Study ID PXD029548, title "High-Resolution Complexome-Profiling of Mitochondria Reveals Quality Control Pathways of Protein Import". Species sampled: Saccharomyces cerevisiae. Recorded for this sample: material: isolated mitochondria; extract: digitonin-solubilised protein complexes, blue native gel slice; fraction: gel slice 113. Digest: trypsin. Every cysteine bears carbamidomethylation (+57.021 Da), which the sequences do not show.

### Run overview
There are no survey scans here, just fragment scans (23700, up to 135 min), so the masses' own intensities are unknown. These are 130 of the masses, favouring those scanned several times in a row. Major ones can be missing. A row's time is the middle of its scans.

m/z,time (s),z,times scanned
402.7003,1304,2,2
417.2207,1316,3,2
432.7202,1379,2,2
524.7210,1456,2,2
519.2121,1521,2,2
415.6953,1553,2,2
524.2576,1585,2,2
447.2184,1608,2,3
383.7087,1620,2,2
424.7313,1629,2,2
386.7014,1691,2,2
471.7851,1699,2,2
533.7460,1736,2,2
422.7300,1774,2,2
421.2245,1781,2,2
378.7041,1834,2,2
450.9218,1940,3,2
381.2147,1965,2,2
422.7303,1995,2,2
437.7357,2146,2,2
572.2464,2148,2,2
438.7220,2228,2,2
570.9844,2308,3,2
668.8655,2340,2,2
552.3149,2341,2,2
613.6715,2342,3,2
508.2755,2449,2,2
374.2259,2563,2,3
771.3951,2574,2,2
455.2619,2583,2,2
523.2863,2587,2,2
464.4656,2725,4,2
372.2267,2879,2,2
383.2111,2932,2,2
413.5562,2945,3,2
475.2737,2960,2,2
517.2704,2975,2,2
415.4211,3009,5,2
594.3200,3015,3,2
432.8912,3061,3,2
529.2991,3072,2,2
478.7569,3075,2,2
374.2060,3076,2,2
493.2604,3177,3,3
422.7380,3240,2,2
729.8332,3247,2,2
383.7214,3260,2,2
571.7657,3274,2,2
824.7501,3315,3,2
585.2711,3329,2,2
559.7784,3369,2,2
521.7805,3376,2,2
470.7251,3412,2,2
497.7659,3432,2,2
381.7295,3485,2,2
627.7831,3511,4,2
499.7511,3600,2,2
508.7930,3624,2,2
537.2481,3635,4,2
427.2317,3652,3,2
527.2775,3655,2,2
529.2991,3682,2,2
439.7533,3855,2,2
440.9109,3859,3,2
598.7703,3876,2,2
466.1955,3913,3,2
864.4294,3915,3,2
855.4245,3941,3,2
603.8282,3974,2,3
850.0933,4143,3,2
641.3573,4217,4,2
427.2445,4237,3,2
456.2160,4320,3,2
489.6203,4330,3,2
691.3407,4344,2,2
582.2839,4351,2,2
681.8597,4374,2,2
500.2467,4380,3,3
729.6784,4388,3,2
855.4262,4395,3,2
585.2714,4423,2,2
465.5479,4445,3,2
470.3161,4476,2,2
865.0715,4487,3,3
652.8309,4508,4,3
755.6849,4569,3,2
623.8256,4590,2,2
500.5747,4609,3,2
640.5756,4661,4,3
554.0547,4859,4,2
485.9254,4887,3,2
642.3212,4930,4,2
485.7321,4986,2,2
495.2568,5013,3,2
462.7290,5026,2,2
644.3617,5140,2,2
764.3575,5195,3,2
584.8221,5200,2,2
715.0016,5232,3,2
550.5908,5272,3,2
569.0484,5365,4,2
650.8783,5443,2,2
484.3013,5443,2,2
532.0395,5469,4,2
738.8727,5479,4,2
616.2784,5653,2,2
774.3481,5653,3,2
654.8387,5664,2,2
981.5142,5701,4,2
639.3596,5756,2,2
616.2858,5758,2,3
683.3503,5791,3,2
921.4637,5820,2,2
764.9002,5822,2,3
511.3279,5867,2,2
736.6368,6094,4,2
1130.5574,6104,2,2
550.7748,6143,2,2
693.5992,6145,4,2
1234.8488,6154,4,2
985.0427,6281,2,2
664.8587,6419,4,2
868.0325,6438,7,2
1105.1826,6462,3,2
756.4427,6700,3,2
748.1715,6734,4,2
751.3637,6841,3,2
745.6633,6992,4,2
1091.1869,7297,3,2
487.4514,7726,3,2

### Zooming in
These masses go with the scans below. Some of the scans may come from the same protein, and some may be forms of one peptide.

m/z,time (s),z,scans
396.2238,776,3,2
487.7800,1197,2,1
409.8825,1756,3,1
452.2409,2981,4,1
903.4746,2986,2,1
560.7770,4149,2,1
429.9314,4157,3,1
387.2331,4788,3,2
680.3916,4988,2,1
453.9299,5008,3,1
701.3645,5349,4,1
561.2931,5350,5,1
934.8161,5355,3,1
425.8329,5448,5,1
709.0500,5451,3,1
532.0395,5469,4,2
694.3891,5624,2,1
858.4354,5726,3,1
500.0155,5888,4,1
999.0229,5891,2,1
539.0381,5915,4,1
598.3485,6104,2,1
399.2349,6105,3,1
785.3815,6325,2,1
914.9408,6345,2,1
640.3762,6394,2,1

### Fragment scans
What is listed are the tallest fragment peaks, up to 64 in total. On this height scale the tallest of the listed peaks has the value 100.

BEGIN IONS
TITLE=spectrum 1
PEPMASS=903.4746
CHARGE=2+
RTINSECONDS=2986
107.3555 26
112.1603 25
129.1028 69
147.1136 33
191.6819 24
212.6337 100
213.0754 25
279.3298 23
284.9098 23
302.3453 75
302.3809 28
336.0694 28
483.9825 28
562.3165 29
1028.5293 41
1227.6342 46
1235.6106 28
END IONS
Possible peptides:
#1 KLSSYAQSHLENTSIK - 90%
Annotated peaks: 129.10 [y1-H2O], 1227.63 [y11], 1028.53 [y9], 147.11 [y1], 562.32 [y5]

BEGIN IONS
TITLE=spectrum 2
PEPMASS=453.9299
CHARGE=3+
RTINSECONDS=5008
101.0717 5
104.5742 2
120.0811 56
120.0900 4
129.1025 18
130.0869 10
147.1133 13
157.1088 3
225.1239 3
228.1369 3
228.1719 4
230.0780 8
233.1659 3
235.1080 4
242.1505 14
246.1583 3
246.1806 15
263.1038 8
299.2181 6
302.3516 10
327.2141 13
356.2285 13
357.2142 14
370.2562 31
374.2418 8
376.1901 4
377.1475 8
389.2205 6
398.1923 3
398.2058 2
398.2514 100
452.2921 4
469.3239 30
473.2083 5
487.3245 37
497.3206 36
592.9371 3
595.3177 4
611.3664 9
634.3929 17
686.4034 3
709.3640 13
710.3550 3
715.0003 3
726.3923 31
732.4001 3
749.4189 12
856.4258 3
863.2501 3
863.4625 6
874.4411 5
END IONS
Possible peptides:
#1 RGLAVNDFLQVK - 99%
Annotated peaks: 398.25 [b4], 120.08 [Imm-F], 487.32 [y4], 497.32 [b5], 370.26 [a4], 726.39 [b7], 469.32 [a5], 129.10 [y1-H2O], 634.39 [y5], 246.18 [y2], 357.21 [y3-NH3], 242.15 [internal-LQ], 147.11 [y1], 709.36 [b7-NH3], 356.23 [y3-H2O], 327.21 [b3], 749.42 [y6], 130.09 [y1-NH3], 611.37 [b6], 263.10 [internal-DF], 374.24 [y3], 230.08 [internal-ND], 377.15 [internal-NDF], 863.46 [y7], 389.22 [internal-FLQ], 299.22 [a3], 101.07 [Imm-Q], 235.11 [internal-DF-CO], 376.19 [internal-DFL], 228.17 [y2-H2O], 856.43 [b8-NH3], 732.40 [y6-NH3]

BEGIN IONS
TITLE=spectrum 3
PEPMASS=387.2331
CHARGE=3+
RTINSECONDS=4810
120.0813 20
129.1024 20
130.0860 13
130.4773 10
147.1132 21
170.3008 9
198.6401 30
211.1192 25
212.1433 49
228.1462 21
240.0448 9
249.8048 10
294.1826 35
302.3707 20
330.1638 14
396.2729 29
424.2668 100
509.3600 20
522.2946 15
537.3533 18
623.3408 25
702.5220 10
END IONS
Possible peptides:
#1 ARPVITDLFK - 99%
Annotated peaks: 424.27 [b4], 294.18 [y2], 396.27 [a4], 623.34 [y5], 211.12 [b2-NH3], 147.11 [y1], 228.15 [b2], 129.10 [y1-H2O], 509.36 [a5], 120.08 [Imm-F], 537.35 [b5], 522.29 [y4], 130.09 [y1-NH3]

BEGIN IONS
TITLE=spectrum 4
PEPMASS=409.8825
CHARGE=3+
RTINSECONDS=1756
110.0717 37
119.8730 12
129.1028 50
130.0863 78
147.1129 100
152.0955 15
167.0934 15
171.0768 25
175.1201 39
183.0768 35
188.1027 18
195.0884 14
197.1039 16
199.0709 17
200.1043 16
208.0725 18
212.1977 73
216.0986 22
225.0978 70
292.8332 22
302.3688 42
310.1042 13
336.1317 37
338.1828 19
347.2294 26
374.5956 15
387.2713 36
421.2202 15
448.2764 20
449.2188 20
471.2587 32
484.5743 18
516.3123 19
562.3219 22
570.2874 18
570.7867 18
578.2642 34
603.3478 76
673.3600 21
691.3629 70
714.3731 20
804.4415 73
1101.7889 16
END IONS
Possible peptides:
#1 AQSHLENTSIK - 99%
Annotated peaks: 147.11 [y1], 130.09 [y1-NH3], 804.44 [y7], 691.36 [y6], 129.10 [y1-H2O], 110.07 [Imm-H], 183.08 [b2-NH3], 471.26 [y8²⁺], 347.23 [y3], 562.32 [y5], 673.36 [y6-H2O], 448.28 [y4], 338.18 [internal-SHL], 570.79 [y10-NH3²⁺ iso1], 570.29 [y10-NH3²⁺], 200.10 [b2]

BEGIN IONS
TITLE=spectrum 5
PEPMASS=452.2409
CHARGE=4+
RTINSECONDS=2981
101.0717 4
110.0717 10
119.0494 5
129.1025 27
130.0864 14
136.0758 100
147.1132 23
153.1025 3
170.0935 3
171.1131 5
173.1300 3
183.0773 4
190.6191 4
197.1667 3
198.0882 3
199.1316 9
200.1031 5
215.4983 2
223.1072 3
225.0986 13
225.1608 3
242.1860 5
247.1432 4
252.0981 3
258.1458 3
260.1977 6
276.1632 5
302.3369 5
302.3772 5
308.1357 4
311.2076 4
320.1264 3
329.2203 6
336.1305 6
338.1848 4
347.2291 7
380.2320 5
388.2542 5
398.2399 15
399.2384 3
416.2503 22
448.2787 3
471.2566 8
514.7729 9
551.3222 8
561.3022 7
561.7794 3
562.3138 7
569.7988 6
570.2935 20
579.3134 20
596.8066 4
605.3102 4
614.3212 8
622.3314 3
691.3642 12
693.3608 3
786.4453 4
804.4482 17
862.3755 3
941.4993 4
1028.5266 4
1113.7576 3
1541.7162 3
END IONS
Same neutral mass as scan 1, in a different charge state and at about the same time. Recurring here: scan 1's y1, y5 and y9.
Possible peptides:
#1 KLSSYAQSHLENTSIK - 99%
Annotated peaks: 136.08 [Imm-Y], 129.10 [y1-H2O], 147.11 [y1], 416.25 [b4], 579.31 [b5], 570.29 [y10-NH3²⁺], 804.45 [y7], 398.24 [b4-H2O], 130.09 [y1-NH3], 225.10 [internal-SH], 691.36 [y6], 110.07 [Imm-H], 514.77 [y9²⁺], 551.32 [a5], 614.32 [y11²⁺], 471.26 [y8²⁺], 562.31 [y5], 347.23 [y3], 561.30 [b5-H2O], 329.22 [b3], 569.80 [y10-H2O²⁺], 260.20 [y2], 200.10 [internal-AQ], 388.25 [a4], 242.19 [b2], 338.18 [internal-SHL], 311.21 [b3-H2O], 605.31 [y11-H2O²⁺], 941.50 [y8], 786.45 [y7-H2O], 1028.53 [y9], 101.07 [Imm-Q], 448.28 [y4], 225.16 [b2-NH3]

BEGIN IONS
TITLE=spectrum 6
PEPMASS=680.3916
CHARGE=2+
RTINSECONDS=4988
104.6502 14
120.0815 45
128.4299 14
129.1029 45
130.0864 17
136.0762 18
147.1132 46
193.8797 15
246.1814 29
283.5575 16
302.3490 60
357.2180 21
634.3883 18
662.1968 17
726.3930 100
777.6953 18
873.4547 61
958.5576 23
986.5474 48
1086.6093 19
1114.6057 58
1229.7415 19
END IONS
The same neutral mass as scan 2, at another charge and at about the same time. Recurring here: that scan's b7, y1, y2 and y5.
Possible peptides:
#1 RGLAVNDFLQVK - 90%
Annotated peaks: 726.39 [b7], 873.45 [b8], 1114.61 [b10], 986.55 [b9], 147.11 [y1], 120.08 [Imm-F], 129.10 [y1-H2O], 246.18 [y2], 357.22 [y3-NH3], 1086.61 [a10], 634.39 [y5], 130.09 [y1-NH3]

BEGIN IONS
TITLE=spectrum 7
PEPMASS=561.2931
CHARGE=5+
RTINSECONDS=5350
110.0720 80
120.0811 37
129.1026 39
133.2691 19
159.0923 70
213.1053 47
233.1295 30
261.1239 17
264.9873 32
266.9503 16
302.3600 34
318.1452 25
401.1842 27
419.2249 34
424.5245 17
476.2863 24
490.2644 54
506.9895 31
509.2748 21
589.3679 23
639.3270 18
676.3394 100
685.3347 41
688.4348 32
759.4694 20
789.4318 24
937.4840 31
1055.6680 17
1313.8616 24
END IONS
Possible peptides:
#1 TKHEDGKITEETIPYGTLIWATGNK - 60%
Annotated peaks: 676.34 [y6], 110.07 [Imm-H], 159.09 [Imm-W], 490.26 [y5], 685.33 [b12²⁺], 129.10 [y1-H2O], 419.22 [y4], 233.13 [internal-PY-CO], 318.15 [internal-PYG], 789.43 [y7], 261.12 [internal-PY]

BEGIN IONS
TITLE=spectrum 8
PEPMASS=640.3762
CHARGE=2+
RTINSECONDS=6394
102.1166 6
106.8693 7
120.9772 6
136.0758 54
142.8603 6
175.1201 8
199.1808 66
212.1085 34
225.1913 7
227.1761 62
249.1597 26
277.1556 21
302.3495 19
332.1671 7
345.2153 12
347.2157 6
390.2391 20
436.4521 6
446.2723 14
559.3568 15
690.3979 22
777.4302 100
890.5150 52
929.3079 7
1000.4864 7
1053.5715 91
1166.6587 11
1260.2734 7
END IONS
Possible peptides:
#1 ILYLSMILSAR - 99%
Annotated peaks: 777.43 [y7], 1053.57 [y9], 199.18 [a2], 227.18 [b2], 136.08 [Imm-Y], 890.52 [y8], 249.16 [internal-LY-CO], 690.40 [y6], 277.16 [internal-LY], 390.24 [b3], 559.36 [y5], 446.27 [y4], 1166.66 [y10], 175.12 [y1], 332.17 [internal-LSM]

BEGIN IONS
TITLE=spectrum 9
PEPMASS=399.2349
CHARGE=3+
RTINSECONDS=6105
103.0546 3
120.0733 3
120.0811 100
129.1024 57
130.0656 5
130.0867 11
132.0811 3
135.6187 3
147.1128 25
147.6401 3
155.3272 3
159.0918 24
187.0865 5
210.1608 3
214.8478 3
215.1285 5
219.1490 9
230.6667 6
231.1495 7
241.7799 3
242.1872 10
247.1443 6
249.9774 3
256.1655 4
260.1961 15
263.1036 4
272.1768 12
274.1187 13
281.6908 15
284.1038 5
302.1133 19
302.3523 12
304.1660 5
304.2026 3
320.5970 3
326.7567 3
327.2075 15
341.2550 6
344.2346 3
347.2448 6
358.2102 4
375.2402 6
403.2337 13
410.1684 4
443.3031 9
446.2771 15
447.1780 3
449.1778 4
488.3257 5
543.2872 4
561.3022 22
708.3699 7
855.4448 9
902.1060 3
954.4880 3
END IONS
Possible peptides:
#1 LKVFFDWIK - 99%
Annotated peaks: 120.08 [Imm-F], 129.10 [y1-H2O], 147.11 [y1], 159.09 [Imm-W], 561.30 [y4], 302.11 [internal-DW], 446.28 [y3], 260.20 [y2], 274.12 [internal-DW-CO], 130.09 [y1-NH3], 242.19 [b2], 219.15 [internal-VF-CO], 855.44 [y6], 708.37 [y5], 247.14 [internal-VF], 375.24 [internal-KVF], 341.26 [b3], 488.33 [b4], 215.13 [y3-NH3²⁺], 543.29 [y4-H2O], 263.10 [internal-FD], 410.17 [internal-FFD]

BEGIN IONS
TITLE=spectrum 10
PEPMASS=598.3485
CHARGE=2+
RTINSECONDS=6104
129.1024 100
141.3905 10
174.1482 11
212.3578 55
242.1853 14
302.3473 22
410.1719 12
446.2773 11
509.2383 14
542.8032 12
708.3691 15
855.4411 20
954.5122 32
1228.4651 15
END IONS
Same neutral mass as scan 9, in a different charge state and at about the same time. Shared peaks include scan 9's b2, y3, y5 and y6.
Possible peptides:
#1 LKVFFDWIK - 99%
Annotated peaks: 129.10 [y1-H2O], 954.51 [y7], 855.44 [y6], 708.37 [y5], 509.24 [internal-VFFD], 242.19 [b2], 410.17 [internal-FFD], 446.28 [y3]

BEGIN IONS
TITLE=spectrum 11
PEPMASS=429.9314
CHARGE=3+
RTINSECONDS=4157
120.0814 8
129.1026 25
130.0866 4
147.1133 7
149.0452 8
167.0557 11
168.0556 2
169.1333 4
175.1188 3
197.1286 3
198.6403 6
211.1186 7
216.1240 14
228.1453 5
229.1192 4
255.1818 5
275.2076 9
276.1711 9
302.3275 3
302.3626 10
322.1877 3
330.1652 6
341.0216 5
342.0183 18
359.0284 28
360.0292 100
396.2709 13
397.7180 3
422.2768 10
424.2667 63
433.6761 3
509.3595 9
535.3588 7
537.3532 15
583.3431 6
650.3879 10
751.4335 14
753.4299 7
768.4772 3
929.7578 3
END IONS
Compared with scan 3, this peptide measures about 128.09 Da heavier. The peaks in common include scan 3's b2, b4, b5 and y1. Moved by the same mass: scan 3's y2 to 422.28 (y3 here), y4 to 650.39 (y5 here), y5 to 751.43 (y6 here).
Possible peptides:
#1 ARPVITDLFKK - 99%
Annotated peaks: 424.27 [b4], 129.10 [y1-H2O], 537.35 [b5], 751.43 [y6], 396.27 [a4], 650.39 [y5], 422.28 [y3], 275.21 [y2], 509.36 [a5], 120.08 [Imm-F], 753.43 [b7], 535.36 [y4], 211.12 [b2-NH3], 147.11 [y1], 330.17 [internal-ITD], 228.15 [b2], 130.09 [y1-NH3]

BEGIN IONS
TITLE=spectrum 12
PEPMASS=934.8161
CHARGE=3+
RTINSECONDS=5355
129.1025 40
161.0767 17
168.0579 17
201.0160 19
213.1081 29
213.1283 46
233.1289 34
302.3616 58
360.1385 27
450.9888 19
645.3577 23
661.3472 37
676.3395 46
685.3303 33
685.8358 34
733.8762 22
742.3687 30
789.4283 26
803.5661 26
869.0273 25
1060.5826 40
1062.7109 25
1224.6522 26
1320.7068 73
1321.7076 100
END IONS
Possible peptides:
#1 TKHEDGKITEETIPYGTLIWATGNK - 60%
Annotated peaks: 1321.71 [y12 iso1], 1320.71 [y12], 676.34 [y6], 129.10 [y1-H2O], 1060.58 [y10], 685.84 [b12²⁺ iso1], 685.33 [b12²⁺], 360.14 [internal-TEE], 789.43 [y7]

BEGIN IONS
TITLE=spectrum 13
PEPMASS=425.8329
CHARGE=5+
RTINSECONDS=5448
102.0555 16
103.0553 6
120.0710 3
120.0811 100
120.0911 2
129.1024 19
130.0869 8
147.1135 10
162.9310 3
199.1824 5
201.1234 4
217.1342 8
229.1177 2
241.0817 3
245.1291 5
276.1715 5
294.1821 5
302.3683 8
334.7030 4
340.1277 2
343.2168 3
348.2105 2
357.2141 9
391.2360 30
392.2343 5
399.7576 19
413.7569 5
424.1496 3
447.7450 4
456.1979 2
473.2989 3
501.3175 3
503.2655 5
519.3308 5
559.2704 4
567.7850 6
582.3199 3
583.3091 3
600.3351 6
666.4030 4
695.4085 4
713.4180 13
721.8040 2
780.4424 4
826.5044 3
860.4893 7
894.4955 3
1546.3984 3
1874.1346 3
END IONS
Possible peptides:
#1 KDKIDLLFEENNFKPFK - 99%
Annotated peaks: 120.08 [Imm-F], 391.24 [y3], 129.10 [y1-H2O], 102.06 [Imm-E], 713.42 [b6], 147.11 [y1], 357.21 [b6²⁺], 130.09 [y1-NH3], 217.13 [internal-PF-CO], 600.34 [b5], 567.79 [y9-H2O²⁺], 519.33 [y4], 294.18 [y2], 276.17 [b7³⁺], 503.27 [y8-H2O²⁺], 245.13 [internal-PF], 413.76 [b7²⁺], 447.75 [y7²⁺], 695.41 [b6-H2O], 666.40 [y5], 780.44 [y6], 201.12 [internal-ID-CO], 826.50 [b7], 583.31 [b5-NH3], 894.50 [y7], 501.32 [y4-H2O], 582.32 [b5-H2O], 229.12 [internal-ID], 348.21 [b6-H2O²⁺]

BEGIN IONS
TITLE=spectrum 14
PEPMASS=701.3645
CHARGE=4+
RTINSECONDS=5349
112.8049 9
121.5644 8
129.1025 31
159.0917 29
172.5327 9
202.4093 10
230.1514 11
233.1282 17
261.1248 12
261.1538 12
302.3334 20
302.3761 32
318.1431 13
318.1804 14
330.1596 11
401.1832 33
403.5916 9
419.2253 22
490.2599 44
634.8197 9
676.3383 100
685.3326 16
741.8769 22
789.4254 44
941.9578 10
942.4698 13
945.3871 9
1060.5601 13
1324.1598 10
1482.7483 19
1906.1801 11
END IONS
Possible peptides:
#1 TKHEDGKITEETIPYGTLIWATGNK - 90%
Annotated peaks: 676.34 [y6], 789.43 [y7], 490.26 [y5], 129.10 [y1-H2O], 159.09 [Imm-W], 741.88 [b13²⁺], 419.23 [y4], 1482.75 [b13], 233.13 [internal-PY-CO], 685.33 [b12²⁺], 318.18 [y3], 318.14 [internal-PYG], 942.47 [b17-NH3²⁺], 1060.56 [y10], 261.12 [internal-PY], 261.15 [y2], 230.15 [b2], 330.16 [y6-NH3²⁺], 941.96 [b17-H2O²⁺], 634.82 [b11²⁺]

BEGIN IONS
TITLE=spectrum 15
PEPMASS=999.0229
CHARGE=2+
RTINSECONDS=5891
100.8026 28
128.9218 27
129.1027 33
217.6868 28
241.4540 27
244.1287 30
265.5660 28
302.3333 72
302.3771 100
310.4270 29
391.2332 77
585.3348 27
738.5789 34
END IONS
Possible peptides:
#1 DKIDLLFEENNFKPFK - 60%
Annotated peaks: 391.23 [y3], 129.10 [y1-H2O], 244.13 [b2], 585.33 [b5]

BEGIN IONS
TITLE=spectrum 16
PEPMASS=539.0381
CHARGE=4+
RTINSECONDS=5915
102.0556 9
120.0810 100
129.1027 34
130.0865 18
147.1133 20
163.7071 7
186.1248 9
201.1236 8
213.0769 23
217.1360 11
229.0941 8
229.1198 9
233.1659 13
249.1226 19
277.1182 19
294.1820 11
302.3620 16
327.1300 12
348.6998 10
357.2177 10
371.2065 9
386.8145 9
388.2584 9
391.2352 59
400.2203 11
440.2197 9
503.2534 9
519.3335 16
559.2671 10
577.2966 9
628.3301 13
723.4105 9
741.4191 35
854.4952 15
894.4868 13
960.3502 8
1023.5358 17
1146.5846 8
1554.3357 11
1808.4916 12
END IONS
Compared with scan 13, the neutral mass is about 28.00 Da heavier. Shared peaks include scan 13's y1, y2, y3, y4 and y7. Shifted by that mass, divided by the ion's charge: that scan's b5 to 628.33, b6 to 741.42, b6²⁺ to 371.21, b7 to 854.50.
Possible peptides:
#1 [Formyl]-KDKIDLLFEENNFKPFK - 80%
Annotated peaks: 120.08 [Imm-F], 391.24 [y3], 741.42 [b6], 129.10 [a1], 147.11 [y1], 277.12 [internal-FE], 249.12 [internal-FE-CO], 130.09 [y1-NH3], 1023.54 [y8], 519.33 [y4], 854.50 [b7], 628.33 [b5], 894.49 [y7], 294.18 [y2], 400.22 [b3], 102.06 [Imm-E], 371.21 [b6²⁺], 229.12 [internal-ID], 503.25 [y8-H2O²⁺], 723.41 [b6-H2O], 229.09 [internal-NN], 201.12 [internal-ID-CO]

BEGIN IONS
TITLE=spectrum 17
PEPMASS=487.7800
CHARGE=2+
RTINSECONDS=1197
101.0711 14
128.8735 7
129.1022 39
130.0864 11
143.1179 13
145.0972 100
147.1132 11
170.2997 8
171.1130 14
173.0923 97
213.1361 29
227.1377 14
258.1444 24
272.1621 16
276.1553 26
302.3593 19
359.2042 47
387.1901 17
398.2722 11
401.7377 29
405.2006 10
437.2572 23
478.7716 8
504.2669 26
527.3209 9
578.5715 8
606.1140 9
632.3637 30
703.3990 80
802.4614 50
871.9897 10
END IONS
Possible peptides:
#1 TAVAKVEEK - 99%
Annotated peaks: 145.10 [a2], 173.09 [b2], 703.40 [y6], 802.46 [y7], 129.10 [y1-H2O], 632.36 [y5], 401.74 [y7²⁺], 276.16 [y2], 504.27 [y4], 258.14 [y2-H2O], 437.26 [y8²⁺], 387.19 [y3-H2O], 272.16 [b3], 171.11 [internal-AV], 143.12 [internal-AV-CO], 147.11 [y1], 130.09 [y1-NH3], 405.20 [y3], 478.77 [p-H2O²⁺]

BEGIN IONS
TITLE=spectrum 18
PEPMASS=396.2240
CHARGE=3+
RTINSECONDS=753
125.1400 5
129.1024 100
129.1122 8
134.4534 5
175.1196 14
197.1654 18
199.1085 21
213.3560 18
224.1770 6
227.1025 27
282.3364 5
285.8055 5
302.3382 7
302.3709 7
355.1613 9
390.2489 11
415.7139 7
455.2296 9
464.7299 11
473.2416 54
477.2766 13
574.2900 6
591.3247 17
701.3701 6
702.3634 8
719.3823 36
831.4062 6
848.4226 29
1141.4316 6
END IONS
Possible peptides:
#1 KIPEQNSSKR - 99%
Annotated peaks: 473.24 [y8²⁺], 719.38 [y6], 848.42 [y7], 227.10 [internal-PE], 199.11 [internal-PE-CO], 591.32 [y5], 175.12 [y1], 477.28 [y4], 464.73 [y8-NH3²⁺], 390.25 [y3], 355.16 [internal-PEQ], 129.11 [Imm-R], 702.36 [y6-NH3], 415.71 [y7-H2O²⁺], 224.18 [b2-H2O], 831.41 [y7-NH3], 574.29 [y5-NH3], 701.37 [y6-H2O]

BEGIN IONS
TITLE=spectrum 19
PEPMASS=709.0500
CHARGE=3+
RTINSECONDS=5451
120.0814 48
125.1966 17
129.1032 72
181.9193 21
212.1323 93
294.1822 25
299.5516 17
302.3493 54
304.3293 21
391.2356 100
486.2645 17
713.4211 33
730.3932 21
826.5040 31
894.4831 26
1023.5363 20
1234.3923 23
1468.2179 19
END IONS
Same neutral mass as scan 13, in a different charge state and at about the same time. Shared peaks include scan 13's b6, b7, y2, y3 and y7.
Possible peptides:
#1 KDKIDLLFEENNFKPFK - 90%
Annotated peaks: 391.24 [y3], 129.10 [y1-H2O], 120.08 [Imm-F], 713.42 [b6], 826.50 [b7], 894.48 [y7], 294.18 [y2], 1023.54 [y8]

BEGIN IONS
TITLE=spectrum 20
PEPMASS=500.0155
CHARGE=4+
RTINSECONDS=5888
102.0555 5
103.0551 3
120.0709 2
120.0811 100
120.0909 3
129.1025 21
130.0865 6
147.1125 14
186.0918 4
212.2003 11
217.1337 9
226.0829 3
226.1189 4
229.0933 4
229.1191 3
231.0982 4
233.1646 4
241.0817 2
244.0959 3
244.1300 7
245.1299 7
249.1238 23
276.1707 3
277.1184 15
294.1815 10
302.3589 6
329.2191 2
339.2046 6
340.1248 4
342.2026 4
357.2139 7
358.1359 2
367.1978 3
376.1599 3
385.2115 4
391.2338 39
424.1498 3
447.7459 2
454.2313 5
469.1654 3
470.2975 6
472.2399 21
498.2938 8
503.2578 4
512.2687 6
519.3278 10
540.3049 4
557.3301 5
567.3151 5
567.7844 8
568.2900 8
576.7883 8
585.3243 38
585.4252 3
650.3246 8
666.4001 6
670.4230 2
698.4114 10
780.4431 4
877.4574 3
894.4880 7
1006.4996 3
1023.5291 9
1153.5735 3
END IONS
Relative to scan 13, this peptide measures about 128.10 Da lighter. Recurring here: that scan's y1, y2, y3, y4, y5, y6, y7 and y7²⁺. Moved by the same mass: scan 13's b5 to 472.24 (b4 here), b6 to 585.32 (b5 here), b7 to 698.41 (b6 here).
Possible peptides:
#1 DKIDLLFEENNFKPFK - 99%
Annotated peaks: 120.08 [Imm-F], 391.23 [y3], 585.32 [b5], 249.12 [internal-FE-CO], 129.10 [y1-H2O], 472.24 [b4], 277.12 [internal-FE], 147.11 [y1], 294.18 [y2], 519.33 [y4], 698.41 [b6], 217.13 [internal-PF-CO], 1023.53 [y8], 650.32 [y10²⁺], 576.79 [y9²⁺], 568.29 [b5-NH3], 567.78 [y9-H2O²⁺], 244.13 [b2], 894.49 [y7], 245.13 [internal-PF], 357.21 [b3], 470.30 [internal-KIDL], 130.09 [y1-NH3], 666.40 [y5], 339.20 [b3-H2O], 512.27 [y8²⁺], 557.33 [a5], 454.23 [b4-H2O], 567.32 [b5-H2O], 102.06 [Imm-E], 342.20 [internal-IDL], 503.26 [y8-H2O²⁺], 780.44 [y6], 226.12 [b2-H2O], 229.09 [internal-NN], 340.12 [internal-ENN-H2O], 276.17 [y2-H2O], 877.46 [y14²⁺], 1006.50 [y8-NH3], 376.16 [internal-NNF], 229.12 [internal-ID], 329.22 [a3], 358.14 [internal-ENN], 447.75 [y7²⁺]

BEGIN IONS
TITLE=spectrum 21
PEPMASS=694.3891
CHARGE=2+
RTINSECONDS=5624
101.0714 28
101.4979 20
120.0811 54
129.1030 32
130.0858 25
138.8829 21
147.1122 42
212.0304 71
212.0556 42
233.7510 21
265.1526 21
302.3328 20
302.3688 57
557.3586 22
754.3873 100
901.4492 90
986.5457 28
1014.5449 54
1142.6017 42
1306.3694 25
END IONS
Possible peptides:
#1 [Formyl]-RGLAVNDFLQVK - 25%
Annotated peaks: 754.39 [b7], 901.45 [b8], 1014.54 [b9], 120.08 [Imm-F], 1142.60 [b10], 147.11 [y1], 129.10 [y1-H2O], 986.55 [a9], 101.07 [Imm-Q], 130.09 [y1-NH3]

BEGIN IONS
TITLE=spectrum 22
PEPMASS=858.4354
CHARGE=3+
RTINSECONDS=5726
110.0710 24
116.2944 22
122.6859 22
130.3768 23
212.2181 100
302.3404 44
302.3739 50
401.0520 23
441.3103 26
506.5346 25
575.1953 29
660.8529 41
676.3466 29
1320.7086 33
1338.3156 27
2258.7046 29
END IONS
Possible peptides:
#1 HEDGKITEETIPYGTLIWATGNK - 60%
Annotated peaks: 660.85 [y12²⁺], 1320.71 [y12], 676.35 [y6], 110.07 [Imm-H]

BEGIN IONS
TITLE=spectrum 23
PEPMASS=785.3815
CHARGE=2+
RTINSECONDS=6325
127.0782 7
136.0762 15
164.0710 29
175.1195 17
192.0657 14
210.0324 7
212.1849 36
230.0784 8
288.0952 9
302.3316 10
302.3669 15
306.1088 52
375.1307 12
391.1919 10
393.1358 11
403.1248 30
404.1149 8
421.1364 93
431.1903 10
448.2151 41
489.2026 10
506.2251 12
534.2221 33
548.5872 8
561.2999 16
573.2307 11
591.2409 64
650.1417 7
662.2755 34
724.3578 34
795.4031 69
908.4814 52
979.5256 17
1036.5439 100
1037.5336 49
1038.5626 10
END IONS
Possible peptides:
#1 [Formyl]-YNDLGALAYLGSER - 90%
Annotated peaks: 1036.54 [y10], 421.14 [b3], 795.40 [y7], 591.24 [b5], 306.11 [b2], 908.48 [y8], 448.22 [y4], 724.36 [y6], 662.28 [b6], 534.22 [b4], 403.12 [b3-H2O], 164.07 [a1], 979.53 [y9], 175.12 [y1], 561.30 [y5], 136.08 [Imm-Y], 192.07 [b1], 506.23 [a4], 393.14 [a3], 573.23 [b5-H2O], 391.19 [y3], 431.19 [y4-NH3], 288.10 [b2-H2O], 404.11 [b3-NH3], 230.08 [internal-ND]

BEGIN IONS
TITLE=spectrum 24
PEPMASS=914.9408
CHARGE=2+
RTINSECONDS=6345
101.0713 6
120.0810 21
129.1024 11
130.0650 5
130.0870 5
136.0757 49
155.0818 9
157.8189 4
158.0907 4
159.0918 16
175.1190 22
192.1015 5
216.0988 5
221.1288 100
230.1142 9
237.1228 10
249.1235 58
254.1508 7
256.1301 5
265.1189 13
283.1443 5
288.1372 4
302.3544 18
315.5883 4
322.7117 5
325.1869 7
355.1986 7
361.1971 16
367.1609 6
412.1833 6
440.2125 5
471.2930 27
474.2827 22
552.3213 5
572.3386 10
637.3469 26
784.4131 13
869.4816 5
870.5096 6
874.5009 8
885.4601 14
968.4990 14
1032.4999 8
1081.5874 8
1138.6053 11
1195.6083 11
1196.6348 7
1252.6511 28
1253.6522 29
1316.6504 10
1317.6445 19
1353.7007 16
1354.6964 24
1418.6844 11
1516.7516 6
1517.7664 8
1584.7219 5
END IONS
Possible peptides:
#1 TFYTGGGLM[Oxidation]TFYLWR - 99%
Annotated peaks: 221.13 [a2], 249.12 [b2], 136.08 [Imm-Y], 1253.65 [y11-CH4SO iso1], 1252.65 [y11-CH4SO], 637.35 [y4], 1354.70 [y12-CH4SO iso1], 175.12 [y1], 474.28 [y3], 120.08 [Imm-F], 1353.70 [y12-CH4SO], 361.20 [y2], 159.09 [Imm-W], 968.50 [y7-CH4SO], 885.46 [y6], 784.41 [y5], 265.12 [internal-YT], 1138.61 [y9-CH4SO], 237.12 [internal-YT-CO], 1316.65 [y11], 1517.77 [y13-CH4SO iso1], 1081.59 [y8-CH4SO], 1032.50 [y7], 412.18 [b3], 1516.75 [y13-CH4SO], 216.10 [internal-TGG], 158.09 [y1-NH3]

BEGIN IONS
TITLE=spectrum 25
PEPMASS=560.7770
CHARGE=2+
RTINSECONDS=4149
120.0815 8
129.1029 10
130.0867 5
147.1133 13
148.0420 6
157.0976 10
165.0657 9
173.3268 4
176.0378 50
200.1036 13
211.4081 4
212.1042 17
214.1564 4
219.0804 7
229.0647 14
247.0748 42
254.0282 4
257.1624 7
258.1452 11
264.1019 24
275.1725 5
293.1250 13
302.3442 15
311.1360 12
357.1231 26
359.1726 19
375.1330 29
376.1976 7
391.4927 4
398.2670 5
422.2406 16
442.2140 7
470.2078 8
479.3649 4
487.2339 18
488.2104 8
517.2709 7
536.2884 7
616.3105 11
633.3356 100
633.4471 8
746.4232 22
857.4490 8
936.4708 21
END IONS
Possible peptides:
#1 [Formyl]-M[Oxidation]AQIPNFQK - 85%
Annotated peaks: 633.34 [y5], 176.04 [b1], 247.07 [b2], 375.13 [b3], 357.12 [b3-H2O], 746.42 [y6], 359.17 [internal-PNF], 487.23 [internal-PNFQ], 212.10 [internal-PN], 422.24 [y3], 229.06 [b2-H2O], 200.10 [internal-AQ], 147.11 [y1], 311.14 [b3-CH4SO], 616.31 [y5-NH3], 258.15 [y2-NH3], 129.10 [y1-H2O], 120.08 [Imm-F], 470.21 [b4-H2O], 857.45 [y7-NH3], 536.29 [y4], 257.16 [y2-H2O], 219.08 [a2], 148.04 [a1], 275.17 [y2], 130.09 [y1-NH3]

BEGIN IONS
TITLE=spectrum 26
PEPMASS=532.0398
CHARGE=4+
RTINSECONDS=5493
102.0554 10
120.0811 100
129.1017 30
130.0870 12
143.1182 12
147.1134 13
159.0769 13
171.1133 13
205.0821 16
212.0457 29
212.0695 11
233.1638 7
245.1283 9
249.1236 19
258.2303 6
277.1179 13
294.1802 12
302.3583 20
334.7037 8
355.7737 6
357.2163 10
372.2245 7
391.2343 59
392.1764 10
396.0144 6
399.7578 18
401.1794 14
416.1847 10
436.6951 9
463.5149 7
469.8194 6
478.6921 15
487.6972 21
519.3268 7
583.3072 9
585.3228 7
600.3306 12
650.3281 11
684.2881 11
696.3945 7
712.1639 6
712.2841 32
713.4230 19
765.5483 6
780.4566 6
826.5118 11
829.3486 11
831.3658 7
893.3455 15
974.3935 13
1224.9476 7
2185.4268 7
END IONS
The same neutral mass as scan 19, at another charge. Recurring here: scan 19's b6, b7, y2 and y3.
Possible peptides:
#1 KDKIDLLFEENNFKPFK - 99%
Annotated peaks: 120.08 [Imm-F], 391.23 [y3], 129.10 [y1-H2O], 713.42 [b6], 147.11 [y1], 130.09 [y1-NH3], 294.18 [y2], 600.33 [b5], 826.51 [b7], 650.33 [y10²⁺], 102.06 [Imm-E], 357.22 [b6²⁺], 583.31 [b5-NH3], 372.22 [b3], 696.39 [b6-NH3], 519.33 [y4]

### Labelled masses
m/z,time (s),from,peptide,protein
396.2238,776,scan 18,KIPEQNSSKR,NDI1
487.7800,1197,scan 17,TAVAKVEEK,NDI1
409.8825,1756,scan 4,AQSHLENTSIK,NDI1
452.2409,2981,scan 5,KLSSYAQSHLENTSIK,NDI1
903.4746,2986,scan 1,KLSSYAQSHLENTSIK,NDI1
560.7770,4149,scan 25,[Formyl]-M[Oxidation]AQIPNFQK,NDI1
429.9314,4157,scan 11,ARPVITDLFKK,NDI1
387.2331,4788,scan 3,ARPVITDLFK,NDI1
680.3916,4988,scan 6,RGLAVNDFLQVK,NDI1
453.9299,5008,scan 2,RGLAVNDFLQVK,NDI1
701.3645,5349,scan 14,TKHEDGKITEETIPYGTLIWATGNK,NDI1
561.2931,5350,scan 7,TKHEDGKITEETIPYGTLIWATGNK (uncertain),"NDI1, if the peptide is right"
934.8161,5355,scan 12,TKHEDGKITEETIPYGTLIWATGNK (uncertain),"NDI1, if the peptide is right"
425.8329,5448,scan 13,KDKIDLLFEENNFKPFK,NDI1
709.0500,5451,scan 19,KDKIDLLFEENNFKPFK,NDI1
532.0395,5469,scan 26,KDKIDLLFEENNFKPFK,NDI1
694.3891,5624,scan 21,[Formyl]-RGLAVNDFLQVK (only a guess),"NDI1, if the peptide is right"
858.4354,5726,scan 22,HEDGKITEETIPYGTLIWATGNK (uncertain),"NDI1, if the peptide is right"
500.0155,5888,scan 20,DKIDLLFEENNFKPFK,NDI1
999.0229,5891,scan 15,DKIDLLFEENNFKPFK (uncertain),"NDI1, if the peptide is right"
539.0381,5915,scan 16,[Formyl]-KDKIDLLFEENNFKPFK (uncertain),"NDI1, if the peptide is right"
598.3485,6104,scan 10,LKVFFDWIK,NDI1
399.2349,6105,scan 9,LKVFFDWIK,NDI1
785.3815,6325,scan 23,[Formyl]-YNDLGALAYLGSER,NDI1
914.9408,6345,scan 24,TFYTGGGLM[Oxidation]TFYLWR,NDI1
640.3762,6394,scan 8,ILYLSMILSAR,NDI1

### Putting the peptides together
- Scans 1, 2, 3, 4, 5, 6, 8, 9, 10, 11, 13, 14, 17, 18, 19, 20, 23, 24, 25 and 26: 15 peptides of Rotenone-insensitive NADH-ubiquinone oxidoreductase, mitochondrial (NDI1, P32340). These scans cover residues 284-299, 304-312, 318-373, 410-418, 424-454, 465-490 and 493-501 of its 513 residues. Scans 7, 12, 15, 16, 21 and 22 may belong here too.